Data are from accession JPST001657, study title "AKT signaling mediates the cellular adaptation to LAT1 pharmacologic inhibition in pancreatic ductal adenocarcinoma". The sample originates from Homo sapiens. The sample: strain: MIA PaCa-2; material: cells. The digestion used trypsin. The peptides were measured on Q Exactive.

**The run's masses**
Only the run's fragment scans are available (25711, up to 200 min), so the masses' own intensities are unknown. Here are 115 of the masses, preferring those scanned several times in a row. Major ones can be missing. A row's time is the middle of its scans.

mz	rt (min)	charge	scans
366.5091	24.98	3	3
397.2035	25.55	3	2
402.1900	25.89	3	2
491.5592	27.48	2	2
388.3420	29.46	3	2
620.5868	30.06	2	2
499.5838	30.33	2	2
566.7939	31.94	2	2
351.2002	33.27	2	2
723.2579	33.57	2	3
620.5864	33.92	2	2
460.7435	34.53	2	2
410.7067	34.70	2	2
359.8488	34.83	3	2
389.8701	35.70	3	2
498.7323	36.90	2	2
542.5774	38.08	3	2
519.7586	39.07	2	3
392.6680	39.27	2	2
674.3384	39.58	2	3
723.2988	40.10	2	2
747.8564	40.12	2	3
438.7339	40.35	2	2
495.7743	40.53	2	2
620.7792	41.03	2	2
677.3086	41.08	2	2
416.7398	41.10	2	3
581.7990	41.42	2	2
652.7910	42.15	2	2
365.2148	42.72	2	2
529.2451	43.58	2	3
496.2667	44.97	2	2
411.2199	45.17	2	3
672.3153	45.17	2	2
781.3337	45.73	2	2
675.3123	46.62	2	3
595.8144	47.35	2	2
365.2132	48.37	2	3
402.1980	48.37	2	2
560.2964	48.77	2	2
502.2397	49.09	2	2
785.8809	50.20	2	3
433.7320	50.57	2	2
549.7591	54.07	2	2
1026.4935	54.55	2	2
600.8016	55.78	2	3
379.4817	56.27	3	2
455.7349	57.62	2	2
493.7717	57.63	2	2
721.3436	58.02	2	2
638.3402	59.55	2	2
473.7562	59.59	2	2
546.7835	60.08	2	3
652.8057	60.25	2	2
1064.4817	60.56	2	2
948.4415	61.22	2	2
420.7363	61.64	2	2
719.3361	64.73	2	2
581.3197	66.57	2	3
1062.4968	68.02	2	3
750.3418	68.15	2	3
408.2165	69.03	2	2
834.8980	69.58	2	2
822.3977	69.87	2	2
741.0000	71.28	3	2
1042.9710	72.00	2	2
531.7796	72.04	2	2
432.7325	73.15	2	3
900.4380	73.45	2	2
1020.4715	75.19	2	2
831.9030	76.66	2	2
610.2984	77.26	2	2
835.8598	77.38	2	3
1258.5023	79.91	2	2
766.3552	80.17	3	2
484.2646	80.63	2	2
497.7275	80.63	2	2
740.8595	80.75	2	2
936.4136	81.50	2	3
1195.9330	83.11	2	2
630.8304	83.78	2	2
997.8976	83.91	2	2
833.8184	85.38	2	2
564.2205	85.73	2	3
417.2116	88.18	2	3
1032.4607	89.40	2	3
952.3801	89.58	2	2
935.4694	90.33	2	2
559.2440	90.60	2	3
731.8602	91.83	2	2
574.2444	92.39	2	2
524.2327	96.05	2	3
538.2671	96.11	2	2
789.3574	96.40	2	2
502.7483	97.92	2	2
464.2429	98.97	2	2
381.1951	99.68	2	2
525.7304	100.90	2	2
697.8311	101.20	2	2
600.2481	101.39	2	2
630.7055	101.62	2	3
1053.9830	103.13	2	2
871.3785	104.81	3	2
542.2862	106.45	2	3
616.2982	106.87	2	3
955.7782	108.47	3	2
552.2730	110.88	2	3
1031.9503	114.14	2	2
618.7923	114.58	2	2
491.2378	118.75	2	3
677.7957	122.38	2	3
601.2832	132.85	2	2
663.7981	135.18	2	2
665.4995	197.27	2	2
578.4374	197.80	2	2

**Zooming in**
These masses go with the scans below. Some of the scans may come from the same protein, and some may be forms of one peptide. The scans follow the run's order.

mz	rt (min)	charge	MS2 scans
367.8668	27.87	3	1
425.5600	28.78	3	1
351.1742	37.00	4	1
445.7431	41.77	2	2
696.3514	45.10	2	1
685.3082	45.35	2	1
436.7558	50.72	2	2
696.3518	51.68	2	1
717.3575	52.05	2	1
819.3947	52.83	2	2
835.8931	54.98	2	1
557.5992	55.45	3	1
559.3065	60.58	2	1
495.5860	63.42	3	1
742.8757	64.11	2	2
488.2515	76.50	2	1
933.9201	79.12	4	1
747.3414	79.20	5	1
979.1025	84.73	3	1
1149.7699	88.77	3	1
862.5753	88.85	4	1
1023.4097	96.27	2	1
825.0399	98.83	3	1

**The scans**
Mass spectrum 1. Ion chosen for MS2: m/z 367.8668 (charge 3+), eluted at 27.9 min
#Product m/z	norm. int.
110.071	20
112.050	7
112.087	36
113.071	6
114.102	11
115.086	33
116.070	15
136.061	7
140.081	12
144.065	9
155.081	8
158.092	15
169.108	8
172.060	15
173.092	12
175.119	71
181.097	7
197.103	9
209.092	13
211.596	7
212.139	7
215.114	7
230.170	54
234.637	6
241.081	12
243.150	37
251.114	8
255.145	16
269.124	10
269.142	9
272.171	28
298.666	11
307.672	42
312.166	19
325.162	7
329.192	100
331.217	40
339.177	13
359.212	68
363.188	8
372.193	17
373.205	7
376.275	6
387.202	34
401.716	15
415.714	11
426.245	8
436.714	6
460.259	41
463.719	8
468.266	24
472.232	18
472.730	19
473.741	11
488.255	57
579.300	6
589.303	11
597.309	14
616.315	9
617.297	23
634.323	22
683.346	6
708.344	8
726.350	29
Leading candidate: [TMT6plex]-EEERGPR
Match confidence: firm
Other contenders: n/a
Source protein: Polyribonucleotide 5'-hydroxyl-kinase Clp1 (CLP1, Q92989)
Fragment annotation:
175.119,y1
272.171,y2
329.192,y3
243.150,y4²⁺
307.672,y5²⁺
372.193,y6²⁺
359.212,b1
488.255,b2
617.297,b3
387.202,b4²⁺
415.714,b5²⁺
158.092,y1-NH3
255.145,y2-NH3
312.166,y3-NH3
468.266,y4-NH3
234.637,y4-NH3²⁺
597.309,y5-NH3
298.666,y5-H2O²⁺
726.350,y6-NH3
363.188,y6-H2O²⁺
331.217,a1
460.259,a2
589.303,a3
155.081,int GP
112.087,imm R-NH3
230.170,intact tag

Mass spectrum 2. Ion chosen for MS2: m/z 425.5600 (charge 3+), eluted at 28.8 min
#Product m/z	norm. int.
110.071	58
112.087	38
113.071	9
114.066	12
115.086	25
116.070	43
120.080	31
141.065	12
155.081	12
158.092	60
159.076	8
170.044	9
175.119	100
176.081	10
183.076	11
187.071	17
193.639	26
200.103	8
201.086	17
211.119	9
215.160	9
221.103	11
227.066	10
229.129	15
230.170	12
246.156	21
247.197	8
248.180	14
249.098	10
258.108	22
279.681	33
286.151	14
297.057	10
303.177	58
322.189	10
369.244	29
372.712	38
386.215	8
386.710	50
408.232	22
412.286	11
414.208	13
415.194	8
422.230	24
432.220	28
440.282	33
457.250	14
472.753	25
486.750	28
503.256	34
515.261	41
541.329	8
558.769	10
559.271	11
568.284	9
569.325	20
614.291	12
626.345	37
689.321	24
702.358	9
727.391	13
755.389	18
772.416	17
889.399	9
Leading candidate: [TMT6plex]-RAEGEAEGAR
Match confidence: firm
Other contenders: n/a
Source protein: Rho GTPase-activating protein 39 (ARHGAP39, Q9C0H5)
Fragment annotation:
175.119,y1
246.156,y2
303.177,y3
432.220,y4
503.256,y5
689.321,y7
889.399,y9
193.639,b1²⁺
322.189,b4²⁺
772.416,b5
386.710,b5²⁺
422.230,b6²⁺
486.750,b7²⁺
515.261,b8²⁺
158.092,y1-NH3
229.129,y2-NH3
286.151,y3-NH3
414.208,y4-H2O
415.194,y4-NH3
614.291,y6-H2O
440.282,b2-NH3
569.325,b3-NH3
626.345,b4-NH3
755.389,b5-NH3
159.076,int EG-CO
183.076,int AE-H2O
187.071,int EG
201.086,int AE
258.108,int AEG
112.087,imm R-NH3
230.170,intact tag

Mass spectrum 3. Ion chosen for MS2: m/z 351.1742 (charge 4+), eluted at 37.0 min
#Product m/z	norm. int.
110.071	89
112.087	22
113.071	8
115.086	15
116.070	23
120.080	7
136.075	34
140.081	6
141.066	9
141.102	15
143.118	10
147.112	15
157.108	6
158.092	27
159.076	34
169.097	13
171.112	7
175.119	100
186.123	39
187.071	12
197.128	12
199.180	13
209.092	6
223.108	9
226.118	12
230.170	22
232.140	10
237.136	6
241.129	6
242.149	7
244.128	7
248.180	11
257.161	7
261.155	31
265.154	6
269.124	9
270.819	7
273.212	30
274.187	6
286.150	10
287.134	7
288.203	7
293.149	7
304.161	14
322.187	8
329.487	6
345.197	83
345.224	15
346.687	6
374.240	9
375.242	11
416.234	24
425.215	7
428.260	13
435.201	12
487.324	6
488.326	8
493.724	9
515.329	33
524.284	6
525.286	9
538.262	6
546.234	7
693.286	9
Leading candidate: [TMT6plex]-N[Deamidated]AHREEMER
Match confidence: firm
Other contenders: n/a
Source protein: Myosin phosphatase Rho-interacting protein (MPRIP, Q6WCQ1)
Fragment annotation:
175.119,y1
304.161,y2
435.201,y3
693.286,y5
493.724,y7²⁺
329.487,y7³⁺
345.197,b1
416.234,b2
237.136,b4³⁺
157.108,y1-H2O
158.092,y1-NH3
286.150,y2-H2O
287.134,y2-NH3
546.234,y4-H2O
346.687,b4-NH3²⁺
110.071,imm H
112.087,imm R-NH3
230.170,intact tag

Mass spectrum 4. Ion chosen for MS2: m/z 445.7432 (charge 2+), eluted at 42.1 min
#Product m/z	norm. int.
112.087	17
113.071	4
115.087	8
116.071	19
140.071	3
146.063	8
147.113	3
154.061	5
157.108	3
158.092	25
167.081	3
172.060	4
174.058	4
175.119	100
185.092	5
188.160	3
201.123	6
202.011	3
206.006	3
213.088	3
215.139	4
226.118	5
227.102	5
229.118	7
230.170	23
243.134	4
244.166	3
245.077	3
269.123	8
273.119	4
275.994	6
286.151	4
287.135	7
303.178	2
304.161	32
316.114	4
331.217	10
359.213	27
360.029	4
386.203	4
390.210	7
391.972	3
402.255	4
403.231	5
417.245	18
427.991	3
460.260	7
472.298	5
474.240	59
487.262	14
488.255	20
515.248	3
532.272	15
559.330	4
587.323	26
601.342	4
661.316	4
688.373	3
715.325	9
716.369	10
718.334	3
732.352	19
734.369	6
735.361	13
Leading candidate: unassigned

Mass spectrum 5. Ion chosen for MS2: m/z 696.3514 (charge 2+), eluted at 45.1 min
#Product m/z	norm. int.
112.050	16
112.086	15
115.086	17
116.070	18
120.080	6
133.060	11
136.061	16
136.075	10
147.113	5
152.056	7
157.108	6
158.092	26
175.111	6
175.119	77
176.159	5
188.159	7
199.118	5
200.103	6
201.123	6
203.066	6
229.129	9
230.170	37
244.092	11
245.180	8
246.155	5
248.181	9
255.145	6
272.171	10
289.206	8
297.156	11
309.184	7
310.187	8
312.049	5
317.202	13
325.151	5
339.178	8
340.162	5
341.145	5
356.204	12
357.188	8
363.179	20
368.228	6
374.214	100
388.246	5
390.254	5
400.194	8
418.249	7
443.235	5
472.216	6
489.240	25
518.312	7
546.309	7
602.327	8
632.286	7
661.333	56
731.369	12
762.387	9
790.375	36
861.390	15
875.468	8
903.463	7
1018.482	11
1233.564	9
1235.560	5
Leading candidate: [TMT6plex]-STQDEIN[Deamidated]QAR
Match confidence: firm
Other contenders: n/a
Source protein: Epidermal growth factor receptor substrate 15-like 1 (EPS15L1, Q9UBC2)
Fragment annotation:
175.119,y1
246.155,y2
374.214,y3
489.240,y4
602.327,y5
731.369,y6
317.202,b1
418.249,b2
546.309,b3
661.333,b4
790.375,b5
903.463,b6
1018.482,b7
157.108,y1-H2O
158.092,y1-NH3
229.129,y2-NH3
356.204,y3-H2O
357.188,y3-NH3
472.216,y4-NH3
289.206,a1
390.254,a2
518.312,a3
762.387,a5
875.468,a6
200.103,int QA
244.092,int QD
112.086,imm R-NH3
230.170,intact tag

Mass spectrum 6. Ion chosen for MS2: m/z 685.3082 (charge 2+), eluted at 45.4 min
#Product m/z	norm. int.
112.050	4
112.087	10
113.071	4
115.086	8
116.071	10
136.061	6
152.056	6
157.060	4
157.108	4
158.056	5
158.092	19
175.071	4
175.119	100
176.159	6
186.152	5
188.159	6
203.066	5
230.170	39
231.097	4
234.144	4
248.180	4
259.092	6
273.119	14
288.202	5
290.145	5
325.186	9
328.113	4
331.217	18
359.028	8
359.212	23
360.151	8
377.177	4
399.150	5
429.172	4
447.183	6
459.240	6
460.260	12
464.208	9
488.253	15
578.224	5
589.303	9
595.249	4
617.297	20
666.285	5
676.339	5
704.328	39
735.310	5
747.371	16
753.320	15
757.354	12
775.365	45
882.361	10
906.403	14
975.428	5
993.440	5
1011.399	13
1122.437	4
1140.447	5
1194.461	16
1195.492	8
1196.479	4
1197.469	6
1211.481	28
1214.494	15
Leading candidate: [TMT6plex]-EEESAMSSDR
Match confidence: firm
Other contenders: n/a
Source protein: Myosin phosphatase Rho-interacting protein (MPRIP, Q6WCQ1)
Fragment annotation:
175.119,y1
290.145,y2
377.177,y3
464.208,y4
595.249,y5
666.285,y6
753.320,y7
882.361,y8
1011.399,y9
359.212,b1
488.253,b2
617.297,b3
704.328,b4
775.365,b5
906.403,b6
993.440,b7
1195.492,b9
157.108,y1-H2O
158.092,y1-NH3
273.119,y2-NH3
360.151,y3-NH3
447.183,y4-NH3
578.224,y5-NH3
735.310,y7-H2O
757.354,b5-H2O
975.428,b7-H2O
331.217,a1
460.260,a2
589.303,a3
747.371,a5
157.060,int SS-H2O
175.071,int SS
203.066,int SD
231.097,int EE-CO
259.092,int EE
112.087,imm R-NH3
230.170,intact tag

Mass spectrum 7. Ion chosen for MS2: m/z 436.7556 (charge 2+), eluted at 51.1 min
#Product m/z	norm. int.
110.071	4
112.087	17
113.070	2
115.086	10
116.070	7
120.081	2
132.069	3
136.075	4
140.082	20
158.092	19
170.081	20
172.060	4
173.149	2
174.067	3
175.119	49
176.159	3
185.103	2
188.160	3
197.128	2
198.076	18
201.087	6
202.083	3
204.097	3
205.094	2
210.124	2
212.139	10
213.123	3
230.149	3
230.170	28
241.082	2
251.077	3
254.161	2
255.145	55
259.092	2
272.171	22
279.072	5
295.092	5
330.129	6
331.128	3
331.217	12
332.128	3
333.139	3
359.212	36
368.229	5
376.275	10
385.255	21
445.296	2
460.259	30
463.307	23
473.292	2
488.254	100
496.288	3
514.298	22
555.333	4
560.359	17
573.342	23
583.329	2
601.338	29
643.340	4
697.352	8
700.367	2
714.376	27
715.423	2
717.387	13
Leading candidate: not identified

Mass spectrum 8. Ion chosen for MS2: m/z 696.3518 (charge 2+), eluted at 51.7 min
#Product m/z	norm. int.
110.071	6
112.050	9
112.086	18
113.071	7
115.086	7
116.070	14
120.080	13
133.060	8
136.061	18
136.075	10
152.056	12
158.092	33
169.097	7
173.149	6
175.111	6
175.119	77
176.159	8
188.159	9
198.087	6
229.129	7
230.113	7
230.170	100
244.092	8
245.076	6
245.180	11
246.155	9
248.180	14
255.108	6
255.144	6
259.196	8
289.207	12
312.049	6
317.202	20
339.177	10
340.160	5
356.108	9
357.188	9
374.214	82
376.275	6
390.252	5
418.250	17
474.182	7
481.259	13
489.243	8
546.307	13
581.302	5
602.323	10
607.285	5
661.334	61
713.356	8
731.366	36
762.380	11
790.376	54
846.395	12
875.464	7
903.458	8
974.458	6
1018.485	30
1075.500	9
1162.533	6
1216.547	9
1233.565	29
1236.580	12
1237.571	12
Same precursor as scan 5, but 7 min later. The peaks in common include that scan's b6, b7, y1, y2, y3, y4, y5 and y6.
Leading candidate: [TMT6plex]-STQDEIN[Deamidated]QAR
Match confidence: firm
Other contenders: n/a
Source protein: Epidermal growth factor receptor substrate 15-like 1 (EPS15L1, Q9UBC2)
Fragment annotation:
175.119,y1
246.155,y2
374.214,y3
489.243,y4
602.323,y5
731.366,y6
846.395,y7
974.458,y8
1075.500,y9
317.202,b1
418.250,b2
546.307,b3
661.334,b4
790.376,b5
903.458,b6
1018.485,b7
158.092,y1-NH3
229.129,y2-NH3
357.188,y3-NH3
713.356,y6-H2O
289.207,a1
390.252,a2
762.380,a5
875.464,a6
230.113,int TQ
244.092,int QD
245.076,int DE
474.182,int TQDE
112.086,imm R-NH3
230.170,intact tag

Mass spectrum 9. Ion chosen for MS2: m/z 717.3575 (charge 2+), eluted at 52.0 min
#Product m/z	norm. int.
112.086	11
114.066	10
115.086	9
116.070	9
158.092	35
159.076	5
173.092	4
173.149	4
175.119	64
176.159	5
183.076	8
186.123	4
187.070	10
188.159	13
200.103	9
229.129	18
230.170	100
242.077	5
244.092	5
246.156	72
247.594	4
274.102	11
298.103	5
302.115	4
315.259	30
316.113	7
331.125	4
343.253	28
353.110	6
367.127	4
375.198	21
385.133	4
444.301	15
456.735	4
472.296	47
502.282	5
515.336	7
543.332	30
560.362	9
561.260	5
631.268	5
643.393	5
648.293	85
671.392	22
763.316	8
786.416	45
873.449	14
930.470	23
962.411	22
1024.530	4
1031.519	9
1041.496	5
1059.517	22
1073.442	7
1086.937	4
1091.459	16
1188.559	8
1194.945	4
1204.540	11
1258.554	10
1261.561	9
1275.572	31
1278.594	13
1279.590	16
Leading candidate: [TMT6plex]-LEAQDSGEEAR
Match confidence: firm
Other contenders: n/a
Source protein: Protein ELYS (AHCTF1, Q8WYP5)
Fragment annotation:
175.119,y1
246.156,y2
375.198,y3
561.260,y5
648.293,y6
763.316,y7
962.411,y9
1091.459,y10
343.253,b1
472.296,b2
543.332,b3
671.392,b4
786.416,b5
873.449,b6
930.470,b7
1059.517,b8
1188.559,b9
158.092,y1-NH3
229.129,y2-NH3
631.268,y6-NH3
1073.442,y10-H2O
1041.496,b8-H2O
315.259,a1
444.301,a2
515.336,a3
643.393,a4
1031.519,a8
159.076,int GE-CO
187.070,int GE
200.103,int AQ
244.092,int QD
274.102,int SGE
298.103,int GEE-H2O
316.113,int GEE
331.125,int QDS
112.086,imm R-NH3
230.170,intact tag

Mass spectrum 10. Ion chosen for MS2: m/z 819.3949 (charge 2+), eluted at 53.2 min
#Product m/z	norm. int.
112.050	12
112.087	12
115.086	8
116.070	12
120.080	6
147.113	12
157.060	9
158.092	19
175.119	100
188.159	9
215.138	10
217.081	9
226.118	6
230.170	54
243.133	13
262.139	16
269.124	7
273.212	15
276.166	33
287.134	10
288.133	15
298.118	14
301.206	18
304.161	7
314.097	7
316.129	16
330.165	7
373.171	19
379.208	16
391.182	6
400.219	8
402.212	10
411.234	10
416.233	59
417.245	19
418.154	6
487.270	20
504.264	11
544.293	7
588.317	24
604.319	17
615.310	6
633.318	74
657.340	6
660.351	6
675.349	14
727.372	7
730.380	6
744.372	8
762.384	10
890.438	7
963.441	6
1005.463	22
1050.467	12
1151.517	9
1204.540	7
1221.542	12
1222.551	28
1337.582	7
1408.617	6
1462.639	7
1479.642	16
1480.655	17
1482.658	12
Leading candidate: [TMT6plex]-ADATSSQDSELER
Match confidence: firm
Other contenders: n/a
Source protein: Protein phosphatase EYA3 (EYA3, Q99504)
Fragment annotation:
175.119,y1
304.161,y2
417.245,y3
633.318,y5
963.441,y8
1050.467,y9
1151.517,y10
1222.551,y11
1337.582,y12
301.206,b1
416.233,b2
487.270,b3
588.317,b4
675.349,b5
762.384,b6
890.438,b7
1005.463,b8
1221.542,b10
158.092,y1-NH3
287.134,y2-NH3
400.219,y3-NH3
615.310,y5-H2O
657.340,b5-H2O
744.372,b6-H2O
273.212,a1
215.138,int EL-CO
217.081,int SE
243.133,int EL
330.165,int SEL
418.154,int SSQD
112.087,imm R-NH3
230.170,intact tag

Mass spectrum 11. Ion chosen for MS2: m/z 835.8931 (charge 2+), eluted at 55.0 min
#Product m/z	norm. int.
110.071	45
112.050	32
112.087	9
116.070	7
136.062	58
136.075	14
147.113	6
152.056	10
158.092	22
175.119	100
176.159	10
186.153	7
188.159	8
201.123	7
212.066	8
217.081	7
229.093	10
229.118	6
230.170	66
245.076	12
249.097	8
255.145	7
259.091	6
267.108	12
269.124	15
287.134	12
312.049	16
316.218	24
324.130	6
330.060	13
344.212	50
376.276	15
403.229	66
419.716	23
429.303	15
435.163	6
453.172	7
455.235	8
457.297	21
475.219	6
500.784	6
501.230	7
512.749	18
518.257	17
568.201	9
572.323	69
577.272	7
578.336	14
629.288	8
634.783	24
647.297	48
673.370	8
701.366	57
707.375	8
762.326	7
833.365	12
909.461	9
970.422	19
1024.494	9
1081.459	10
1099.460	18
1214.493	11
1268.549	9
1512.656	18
Leading candidate: [TMT6plex]-NIDEHAN[Deamidated]EDVER
Match confidence: firm
Other contenders: n/a
Source protein: Ras-related protein Rab-10 (RAB10, P61026)
Fragment annotation:
175.119,y1
403.229,y3
518.257,y4
647.297,y5
762.326,y6
833.365,y7
970.422,y8
1099.460,y9
1214.493,y10
344.212,b1
457.297,b2
572.323,b3
701.366,b4
909.461,b6
455.235,b6²⁺
1024.494,b7
512.749,b7²⁺
577.272,b8²⁺
1268.549,b9
634.783,b9²⁺
158.092,y1-NH3
287.134,y2-NH3
501.230,y4-NH3
629.288,y5-H2O
1081.459,y9-H2O
316.218,a1
429.303,a2
673.370,a4
201.123,int ID-CO
217.081,int DE-CO
229.118,int ID
245.076,int DE
249.097,int EH-H2O
267.108,int EH
324.130,int HAN[Deamidated]
453.172,int DEHA
110.071,imm H
112.087,imm R-NH3
230.170,intact tag

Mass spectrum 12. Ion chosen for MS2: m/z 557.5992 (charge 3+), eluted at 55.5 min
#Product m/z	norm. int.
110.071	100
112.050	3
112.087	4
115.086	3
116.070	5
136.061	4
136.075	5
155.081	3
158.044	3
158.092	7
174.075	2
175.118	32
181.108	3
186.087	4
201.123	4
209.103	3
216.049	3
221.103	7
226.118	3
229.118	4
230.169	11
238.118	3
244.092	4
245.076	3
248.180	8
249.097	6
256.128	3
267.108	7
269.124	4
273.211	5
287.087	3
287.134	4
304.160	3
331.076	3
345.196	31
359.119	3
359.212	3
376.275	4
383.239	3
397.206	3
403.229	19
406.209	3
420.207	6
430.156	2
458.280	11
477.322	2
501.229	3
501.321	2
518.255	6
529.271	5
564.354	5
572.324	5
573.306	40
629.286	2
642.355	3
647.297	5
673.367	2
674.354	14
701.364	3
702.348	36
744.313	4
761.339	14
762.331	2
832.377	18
The same neutral mass as scan 11, in a different charge state and at about the same time. A modification may sit on another residue here, which would move the fragments between the two sites. Shared peaks include scan 11's y1, y3, y4 and y5.
Leading candidate: [TMT6plex]-N[Deamidated]IDEHANEDVER
Match confidence: firm
Other contenders: n/a
Source protein: Ras-related protein Rab-10 (RAB10, P61026)
Fragment annotation:
175.118,y1
304.160,y2
403.229,y3
518.255,y4
647.297,y5
761.339,y6
832.377,y7
345.196,b1
458.280,b2
573.306,b3
702.348,b4
420.207,b5²⁺
158.092,y1-NH3
287.134,y2-NH3
501.229,y4-NH3
629.286,y5-H2O
744.313,y6-NH3
674.354,a4
181.108,int HA-CO
186.087,int AN
201.123,int ID-CO
209.103,int HA
229.118,int ID
244.092,int NE
245.076,int DE
249.097,int EH-H2O
267.108,int EH
359.119,int NED
430.156,int ANED
110.071,imm H
112.087,imm R-NH3
230.169,intact tag

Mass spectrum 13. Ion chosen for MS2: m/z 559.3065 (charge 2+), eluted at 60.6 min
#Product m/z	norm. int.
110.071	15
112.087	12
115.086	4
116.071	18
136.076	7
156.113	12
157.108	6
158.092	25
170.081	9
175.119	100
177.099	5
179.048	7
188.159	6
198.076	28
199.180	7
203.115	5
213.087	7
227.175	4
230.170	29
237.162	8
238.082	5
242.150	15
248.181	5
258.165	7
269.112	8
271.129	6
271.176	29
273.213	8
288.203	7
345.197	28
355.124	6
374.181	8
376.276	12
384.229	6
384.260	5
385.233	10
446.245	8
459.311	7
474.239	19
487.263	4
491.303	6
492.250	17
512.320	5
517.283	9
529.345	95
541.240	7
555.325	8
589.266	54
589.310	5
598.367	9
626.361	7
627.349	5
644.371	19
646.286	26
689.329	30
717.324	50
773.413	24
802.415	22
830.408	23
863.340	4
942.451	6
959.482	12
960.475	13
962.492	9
Leading candidate: [TMT6plex]-DEN[Deamidated]GALIR
Match confidence: firm
Other contenders: n/a
Source protein: Protein phosphatase 1 regulatory subunit 12A (PPP1R12A, O14974) (or a close relative)
Fragment annotation:
175.119,y1
288.203,y2
529.345,y5
644.371,y6
773.413,y7
345.197,b1
474.239,b2
589.266,b3
646.286,b4
717.324,b5
830.408,b6
157.108,y1-H2O
158.092,y1-NH3
271.176,y2-NH3
384.260,y3-NH3
512.320,y5-NH3
627.349,y6-NH3
446.245,a2
689.329,a5
802.415,a6
199.180,int LI-CO
227.175,int LI
242.150,int GAL
112.087,imm R-NH3
230.170,intact tag

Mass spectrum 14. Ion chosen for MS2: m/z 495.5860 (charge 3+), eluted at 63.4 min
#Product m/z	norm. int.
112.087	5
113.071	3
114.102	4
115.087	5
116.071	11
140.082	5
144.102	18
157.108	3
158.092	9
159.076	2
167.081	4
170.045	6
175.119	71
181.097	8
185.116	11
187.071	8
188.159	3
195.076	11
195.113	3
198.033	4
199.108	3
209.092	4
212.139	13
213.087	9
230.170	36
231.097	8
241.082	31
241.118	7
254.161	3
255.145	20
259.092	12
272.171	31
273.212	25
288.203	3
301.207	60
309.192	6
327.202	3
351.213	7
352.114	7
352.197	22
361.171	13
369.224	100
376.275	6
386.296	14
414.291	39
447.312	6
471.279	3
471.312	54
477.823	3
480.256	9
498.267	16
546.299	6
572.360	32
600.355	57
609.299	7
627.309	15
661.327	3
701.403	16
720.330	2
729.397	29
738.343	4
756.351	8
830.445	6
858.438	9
Leading candidate: [TMT6plex]-ALGEEEEEPPR
Match confidence: firm
Other contenders: n/a
Source protein: Zinc finger protein 428 (ZNF428, Q96B54)
Fragment annotation:
175.119,y1
272.171,y2
369.224,y3
185.116,y3²⁺
498.267,y4
627.309,y5
756.351,y6
301.207,b1
414.291,b2
471.312,b3
600.355,b4
729.397,b5
858.438,b6
157.108,y1-H2O
158.092,y1-NH3
254.161,y2-H2O
255.145,y2-NH3
351.213,y3-H2O
352.197,y3-NH3
480.256,y4-H2O
609.299,y5-H2O
738.343,y6-H2O
273.212,a1
386.296,a2
572.360,a4
701.403,a5
830.445,a6
159.076,int GE-CO
187.071,int GE
195.113,int PP
231.097,int EE-CO
241.082,int EE-H2O
259.092,int EE
112.087,imm R-NH3
230.170,intact tag

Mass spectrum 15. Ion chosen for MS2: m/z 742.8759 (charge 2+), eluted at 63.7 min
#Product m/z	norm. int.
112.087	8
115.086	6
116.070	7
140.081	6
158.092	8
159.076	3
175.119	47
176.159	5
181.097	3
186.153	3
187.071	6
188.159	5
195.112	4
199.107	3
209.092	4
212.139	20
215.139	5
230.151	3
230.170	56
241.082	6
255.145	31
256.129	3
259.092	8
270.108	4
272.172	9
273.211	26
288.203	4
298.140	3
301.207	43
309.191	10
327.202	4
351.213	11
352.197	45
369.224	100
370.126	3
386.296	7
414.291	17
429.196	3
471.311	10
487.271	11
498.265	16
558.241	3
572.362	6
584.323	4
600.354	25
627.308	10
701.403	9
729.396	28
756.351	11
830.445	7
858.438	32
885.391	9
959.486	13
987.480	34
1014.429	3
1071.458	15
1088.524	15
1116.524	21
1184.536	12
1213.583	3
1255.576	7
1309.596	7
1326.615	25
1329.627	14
The same neutral mass as scan 14, at another charge and at about the same time. Shared peaks include that scan's b5, b6, y1, y2, y3, y4, y5 and y6.
Leading candidate: [TMT6plex]-ALGEEEEEPPR
Match confidence: firm
Other contenders: n/a
Source protein: Zinc finger protein 428 (ZNF428, Q96B54)
Fragment annotation:
175.119,y1
272.172,y2
369.224,y3
498.265,y4
627.308,y5
756.351,y6
885.391,y7
1014.429,y8
1071.458,y9
1184.536,y10
301.207,b1
414.291,b2
471.311,b3
600.354,b4
729.396,b5
858.438,b6
987.480,b7
1116.524,b8
1213.583,b9
158.092,y1-NH3
255.145,y2-NH3
351.213,y3-H2O
352.197,y3-NH3
273.211,a1
386.296,a2
572.362,a4
701.403,a5
830.445,a6
959.486,a7
1088.524,a8
159.076,int GE-CO
187.071,int GE
195.112,int PP
241.082,int EE-H2O
259.092,int EE
429.196,int LGEE
112.087,imm R-NH3
230.170,intact tag

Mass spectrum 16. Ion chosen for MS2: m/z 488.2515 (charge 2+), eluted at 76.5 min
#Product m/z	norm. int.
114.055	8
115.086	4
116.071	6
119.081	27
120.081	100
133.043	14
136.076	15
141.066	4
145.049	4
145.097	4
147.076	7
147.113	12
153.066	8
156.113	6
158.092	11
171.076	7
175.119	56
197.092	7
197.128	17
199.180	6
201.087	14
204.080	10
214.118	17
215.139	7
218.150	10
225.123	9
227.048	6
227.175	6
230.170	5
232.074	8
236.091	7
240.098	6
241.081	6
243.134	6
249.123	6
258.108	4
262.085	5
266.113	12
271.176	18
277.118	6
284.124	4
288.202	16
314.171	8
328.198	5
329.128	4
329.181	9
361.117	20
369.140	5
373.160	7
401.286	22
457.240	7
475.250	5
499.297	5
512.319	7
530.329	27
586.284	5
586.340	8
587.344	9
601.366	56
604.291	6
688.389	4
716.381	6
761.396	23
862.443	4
Leading candidate: [Acetyl]-ATC[Carbamidomethyl]AEILR
Match confidence: firm
Other contenders: n/a
Source protein: ATP-binding cassette sub-family F member 3 (ABCF3, Q9NUQ8)
Fragment annotation:
175.119,y1
288.202,y2
401.286,y3
530.329,y4
601.366,y5
761.396,y6
862.443,y7
114.055,b1
158.092,y1-NH3
271.176,y2-NH3
512.319,y4-H2O
197.092,b2-H2O
314.171,int AEI
361.117,int C[Carbamidomethyl]AE
133.043,imm C(cam)

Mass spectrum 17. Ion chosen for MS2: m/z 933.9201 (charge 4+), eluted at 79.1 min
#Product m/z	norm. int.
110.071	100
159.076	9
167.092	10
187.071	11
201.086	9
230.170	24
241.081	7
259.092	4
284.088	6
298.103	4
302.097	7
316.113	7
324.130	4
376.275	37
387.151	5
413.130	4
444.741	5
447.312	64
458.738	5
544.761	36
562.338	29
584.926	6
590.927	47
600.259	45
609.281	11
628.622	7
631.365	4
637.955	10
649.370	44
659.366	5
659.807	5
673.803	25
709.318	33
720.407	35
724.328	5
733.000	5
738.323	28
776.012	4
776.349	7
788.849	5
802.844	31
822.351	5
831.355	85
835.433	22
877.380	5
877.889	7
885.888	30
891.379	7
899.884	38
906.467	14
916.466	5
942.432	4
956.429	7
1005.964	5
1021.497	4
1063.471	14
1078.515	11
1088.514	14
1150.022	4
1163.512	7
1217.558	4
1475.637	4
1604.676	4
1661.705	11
Leading candidate: [TMT6plex]-SRGEQEGDEEEEGHIVDAEAEEGDADASDAK[TMT6plex]
Match confidence: firm
Other contenders: n/a
Source protein: DNA-directed RNA polymerase I subunit RPA1 (POLR1A, O95602)
Fragment annotation:
376.275,y1
447.312,y2
562.338,y3
649.370,y4
720.407,y5
835.433,y6
906.467,y7
1021.497,y8
1078.515,y9
659.366,b4
916.466,b6
458.738,b6²⁺
1088.514,b8
544.761,b8²⁺
1217.558,b9
609.281,b9²⁺
673.803,b10²⁺
1475.637,b11
738.323,b11²⁺
1604.676,b12
802.844,b12²⁺
1661.705,b13
831.355,b13²⁺
899.884,b14²⁺
600.259,b14³⁺
956.429,b15²⁺
637.955,b15³⁺
1005.964,b16²⁺
1063.471,b17²⁺
709.318,b17³⁺
733.000,b18³⁺
1163.512,b19²⁺
776.012,b19³⁺
631.365,y4-H2O
822.351,b13-H2O²⁺
891.379,b14-NH3²⁺
159.076,int AS
187.071,int GE
201.086,int AE
241.081,int EE-H2O
259.092,int EE
284.088,int EGD-H2O
298.103,int EEG-H2O
302.097,int EGD
316.113,int EEG
324.130,int EGH
387.151,int EQE
110.071,imm H
230.170,intact tag
776.349,b19³⁺+i

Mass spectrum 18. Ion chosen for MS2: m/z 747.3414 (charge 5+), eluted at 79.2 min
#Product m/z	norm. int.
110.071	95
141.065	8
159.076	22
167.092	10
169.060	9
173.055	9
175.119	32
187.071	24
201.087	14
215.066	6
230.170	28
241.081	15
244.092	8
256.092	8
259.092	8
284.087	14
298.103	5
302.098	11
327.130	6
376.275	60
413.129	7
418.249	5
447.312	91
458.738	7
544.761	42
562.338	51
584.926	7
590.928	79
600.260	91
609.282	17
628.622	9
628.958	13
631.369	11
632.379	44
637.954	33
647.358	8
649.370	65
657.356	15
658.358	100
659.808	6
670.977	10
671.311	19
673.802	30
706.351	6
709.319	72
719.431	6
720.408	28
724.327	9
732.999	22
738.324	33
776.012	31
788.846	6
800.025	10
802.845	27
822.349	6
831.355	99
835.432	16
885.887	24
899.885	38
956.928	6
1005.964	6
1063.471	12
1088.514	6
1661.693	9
The same neutral mass as scan 17, at another charge and at about the same time. Shared peaks include scan 17's b18³⁺, b19³⁺, y1, y2, y3, y4, y5 and y6.
Leading candidate: [TMT6plex]-SRGEQEGDEEEEGHIVDAEAEEGDADASDAK[TMT6plex]
Match confidence: firm
Other contenders: n/a
Source protein: DNA-directed RNA polymerase I subunit RPA1 (POLR1A, O95602)
Fragment annotation:
376.275,y1
447.312,y2
562.338,y3
649.370,y4
720.408,y5
835.432,y6
458.738,b6²⁺
1088.514,b8
544.761,b8²⁺
609.282,b9²⁺
673.802,b10²⁺
738.324,b11²⁺
802.845,b12²⁺
1661.693,b13
831.355,b13²⁺
899.885,b14²⁺
600.260,b14³⁺
637.954,b15³⁺
1005.964,b16²⁺
670.977,b16³⁺
1063.471,b17²⁺
709.319,b17³⁺
732.999,b18³⁺
776.012,b19³⁺
822.349,b13-H2O²⁺
141.065,int AS-H2O
159.076,int AS
169.060,int GE-H2O
173.055,int GD
187.071,int GE
201.087,int AE
241.081,int EE-H2O
244.092,int GDA
259.092,int EE
284.087,int EGD-H2O
302.098,int EGD
110.071,imm H
230.170,intact tag
671.311,b16³⁺+i

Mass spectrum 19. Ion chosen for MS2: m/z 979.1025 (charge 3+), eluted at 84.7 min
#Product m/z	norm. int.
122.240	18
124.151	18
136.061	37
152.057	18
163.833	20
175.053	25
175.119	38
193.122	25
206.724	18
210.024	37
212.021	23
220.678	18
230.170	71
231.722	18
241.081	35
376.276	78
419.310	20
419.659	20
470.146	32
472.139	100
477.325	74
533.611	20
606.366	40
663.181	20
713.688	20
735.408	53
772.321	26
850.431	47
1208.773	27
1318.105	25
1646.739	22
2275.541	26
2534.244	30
Leading candidate: unassigned

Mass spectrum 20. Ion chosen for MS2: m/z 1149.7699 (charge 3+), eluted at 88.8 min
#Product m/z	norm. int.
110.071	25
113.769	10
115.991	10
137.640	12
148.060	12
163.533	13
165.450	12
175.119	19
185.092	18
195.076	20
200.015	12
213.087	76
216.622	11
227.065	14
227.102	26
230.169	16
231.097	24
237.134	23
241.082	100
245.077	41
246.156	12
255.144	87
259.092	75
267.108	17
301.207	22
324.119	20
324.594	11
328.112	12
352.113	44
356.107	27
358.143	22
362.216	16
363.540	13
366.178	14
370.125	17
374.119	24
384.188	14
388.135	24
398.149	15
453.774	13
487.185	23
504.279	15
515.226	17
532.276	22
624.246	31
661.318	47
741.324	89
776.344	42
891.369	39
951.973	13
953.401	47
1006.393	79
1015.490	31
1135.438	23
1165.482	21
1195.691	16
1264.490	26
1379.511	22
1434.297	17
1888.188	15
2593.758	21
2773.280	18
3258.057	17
Leading candidate: [TMT6plex]-AC[Carbamidomethyl]AEDDDEEDEEEEEEEPDPDPEMEHV
Match confidence: firm
Other contenders: n/a
Source protein: Methyl-CpG-binding domain protein 3 (MBD3, O95983)
Fragment annotation:
255.144,y2
384.188,y3
515.226,y4
741.324,y6
953.401,y8
1165.482,y10
301.207,b1
532.276,b3
661.318,b4
776.344,b5
891.369,b6
1006.393,b7
1135.438,b8
1264.490,b9
1379.511,b10
237.134,y2-H2O
366.178,y3-H2O
504.279,a3
328.112,int DPD
356.107,int DEE-H2O
358.143,int PEM
370.125,int EEE-H2O
374.119,int DEE
388.135,int EEE
398.149,int MEH
487.185,int PEME
624.246,int PEMEH
110.071,imm H
230.169,intact tag

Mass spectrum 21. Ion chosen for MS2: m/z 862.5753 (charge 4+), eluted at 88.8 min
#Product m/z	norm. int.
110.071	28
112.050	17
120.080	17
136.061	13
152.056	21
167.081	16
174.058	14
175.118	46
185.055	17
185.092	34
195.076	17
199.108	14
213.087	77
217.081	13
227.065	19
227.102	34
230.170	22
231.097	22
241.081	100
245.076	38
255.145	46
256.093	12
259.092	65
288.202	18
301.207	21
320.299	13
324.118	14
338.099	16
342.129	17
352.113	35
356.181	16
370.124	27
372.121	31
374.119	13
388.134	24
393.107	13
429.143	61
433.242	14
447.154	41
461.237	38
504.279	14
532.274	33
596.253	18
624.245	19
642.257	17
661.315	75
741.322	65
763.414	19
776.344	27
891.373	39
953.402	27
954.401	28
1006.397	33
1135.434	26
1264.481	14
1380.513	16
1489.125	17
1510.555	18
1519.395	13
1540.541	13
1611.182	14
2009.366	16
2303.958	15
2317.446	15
The same neutral mass as scan 20, in a different charge state and at about the same time. Shared peaks include scan 20's b5, b6, b7, b8, b9, y2, y6 and y8.
Leading candidate: [TMT6plex]-AC[Carbamidomethyl]AEDDDEEDEEEEEEEPDPDPEMEHV
Match confidence: good
Other contenders: n/a
Source protein: Methyl-CpG-binding domain protein 3 (MBD3, O95983)
Fragment annotation:
255.145,y2
741.322,y6
953.402,y8
301.207,b1
461.237,b2
532.274,b3
661.315,b4
776.344,b5
891.373,b6
1006.397,b7
1135.434,b8
1264.481,b9
433.242,a2
504.279,a3
324.118,int EPD-H2O
342.129,int EPD
370.124,int EEE-H2O
374.119,int DEE
388.134,int EEE
624.245,int PEMEH
110.071,imm H
230.170,intact tag
954.401,y8+i

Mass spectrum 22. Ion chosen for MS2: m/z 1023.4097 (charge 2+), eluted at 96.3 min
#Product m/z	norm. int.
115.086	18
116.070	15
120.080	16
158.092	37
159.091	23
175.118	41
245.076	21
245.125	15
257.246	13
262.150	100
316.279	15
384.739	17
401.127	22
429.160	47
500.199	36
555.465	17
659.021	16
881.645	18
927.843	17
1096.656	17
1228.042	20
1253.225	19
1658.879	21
Leading candidate: none found

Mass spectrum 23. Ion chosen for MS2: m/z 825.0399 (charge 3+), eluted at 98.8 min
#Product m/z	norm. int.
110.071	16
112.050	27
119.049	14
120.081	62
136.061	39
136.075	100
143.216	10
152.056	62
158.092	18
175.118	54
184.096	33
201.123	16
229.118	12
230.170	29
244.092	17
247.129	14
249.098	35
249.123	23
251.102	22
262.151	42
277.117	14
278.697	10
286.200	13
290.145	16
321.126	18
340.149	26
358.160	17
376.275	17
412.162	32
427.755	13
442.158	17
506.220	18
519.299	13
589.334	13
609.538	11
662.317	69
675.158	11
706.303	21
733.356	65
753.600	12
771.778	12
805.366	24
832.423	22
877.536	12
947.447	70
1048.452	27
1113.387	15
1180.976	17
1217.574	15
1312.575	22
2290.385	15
Leading candidate: [TMT6plex]-STEDAVDYSDINEVAEDESR
Match confidence: firm
Other contenders: n/a
Source protein: Transcription initiation factor TFIID subunit 1 (TAF1, P21675)
Fragment annotation:
175.118,y1
262.151,y2
506.220,y4
706.303,y6
805.366,y7
1048.452,y9
662.317,b4
733.356,b5
832.423,b6
947.447,b7
1312.575,b10
158.092,y1-NH3
519.299,a3
201.123,int DI-CO
229.118,int DI
244.092,int NE
251.102,int YS
136.075,imm Y
230.170,intact tag

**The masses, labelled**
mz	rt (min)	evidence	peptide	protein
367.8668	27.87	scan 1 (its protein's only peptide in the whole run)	[TMT6plex]-EEERGPR	CLP1 (rests on one peptide)
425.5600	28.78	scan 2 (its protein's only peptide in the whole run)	[TMT6plex]-RAEGEAEGAR	ARHGAP39 (rests on one peptide)
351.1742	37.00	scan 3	[TMT6plex]-N[Deamidated]AHREEMER	MPRIP
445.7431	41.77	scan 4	no label	-
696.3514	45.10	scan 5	[TMT6plex]-STQDEIN[Deamidated]QAR	EPS15L1
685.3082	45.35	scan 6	[TMT6plex]-EEESAMSSDR	MPRIP
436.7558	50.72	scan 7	no label	-
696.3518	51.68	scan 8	[TMT6plex]-STQDEIN[Deamidated]QAR	EPS15L1
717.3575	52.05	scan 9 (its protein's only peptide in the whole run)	[TMT6plex]-LEAQDSGEEAR	AHCTF1 (rests on one peptide)
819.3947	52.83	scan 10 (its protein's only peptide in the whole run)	[TMT6plex]-ADATSSQDSELER	EYA3 (rests on one peptide)
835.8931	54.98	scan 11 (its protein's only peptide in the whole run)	[TMT6plex]-NIDEHAN[Deamidated]EDVER	RAB10 (rests on one peptide)
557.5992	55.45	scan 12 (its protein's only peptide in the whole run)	[TMT6plex]-N[Deamidated]IDEHANEDVER	RAB10 (rests on one peptide)
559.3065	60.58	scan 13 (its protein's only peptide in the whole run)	[TMT6plex]-DEN[Deamidated]GALIR	PPP1R12A (or a close relative) (rests on one peptide)
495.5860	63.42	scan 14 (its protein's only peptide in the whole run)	[TMT6plex]-ALGEEEEEPPR	ZNF428 (rests on one peptide)
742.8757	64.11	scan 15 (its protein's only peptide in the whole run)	[TMT6plex]-ALGEEEEEPPR	ZNF428 (rests on one peptide)
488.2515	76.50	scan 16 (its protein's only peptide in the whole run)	[Acetyl]-ATC[Carbamidomethyl]AEILR	ABCF3 (rests on one peptide)
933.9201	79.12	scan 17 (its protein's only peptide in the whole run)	[TMT6plex]-SRGEQEGDEEEEGHIVDAEAEEGDADASDAK[TMT6plex]	POLR1A (rests on one peptide)
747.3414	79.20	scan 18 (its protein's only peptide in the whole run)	[TMT6plex]-SRGEQEGDEEEEGHIVDAEAEEGDADASDAK[TMT6plex]	POLR1A (rests on one peptide)
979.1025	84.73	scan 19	no label	-
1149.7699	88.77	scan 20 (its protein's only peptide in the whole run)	[TMT6plex]-AC[Carbamidomethyl]AEDDDEEDEEEEEEEPDPDPEMEHV	MBD3 (rests on one peptide)
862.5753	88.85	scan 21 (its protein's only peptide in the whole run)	[TMT6plex]-AC[Carbamidomethyl]AEDDDEEDEEEEEEEPDPDPEMEHV	MBD3 (rests on one peptide)
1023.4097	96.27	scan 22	no label	-
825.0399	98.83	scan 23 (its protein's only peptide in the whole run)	[TMT6plex]-STEDAVDYSDINEVAEDESR	TAF1 (rests on one peptide)

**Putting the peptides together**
- Scans 3 and 6: 2 peptides of Myosin phosphatase Rho-interacting protein (MPRIP, Q6WCQ1). These scans cover residues 245-254 and 777-785 of its 1025 residues.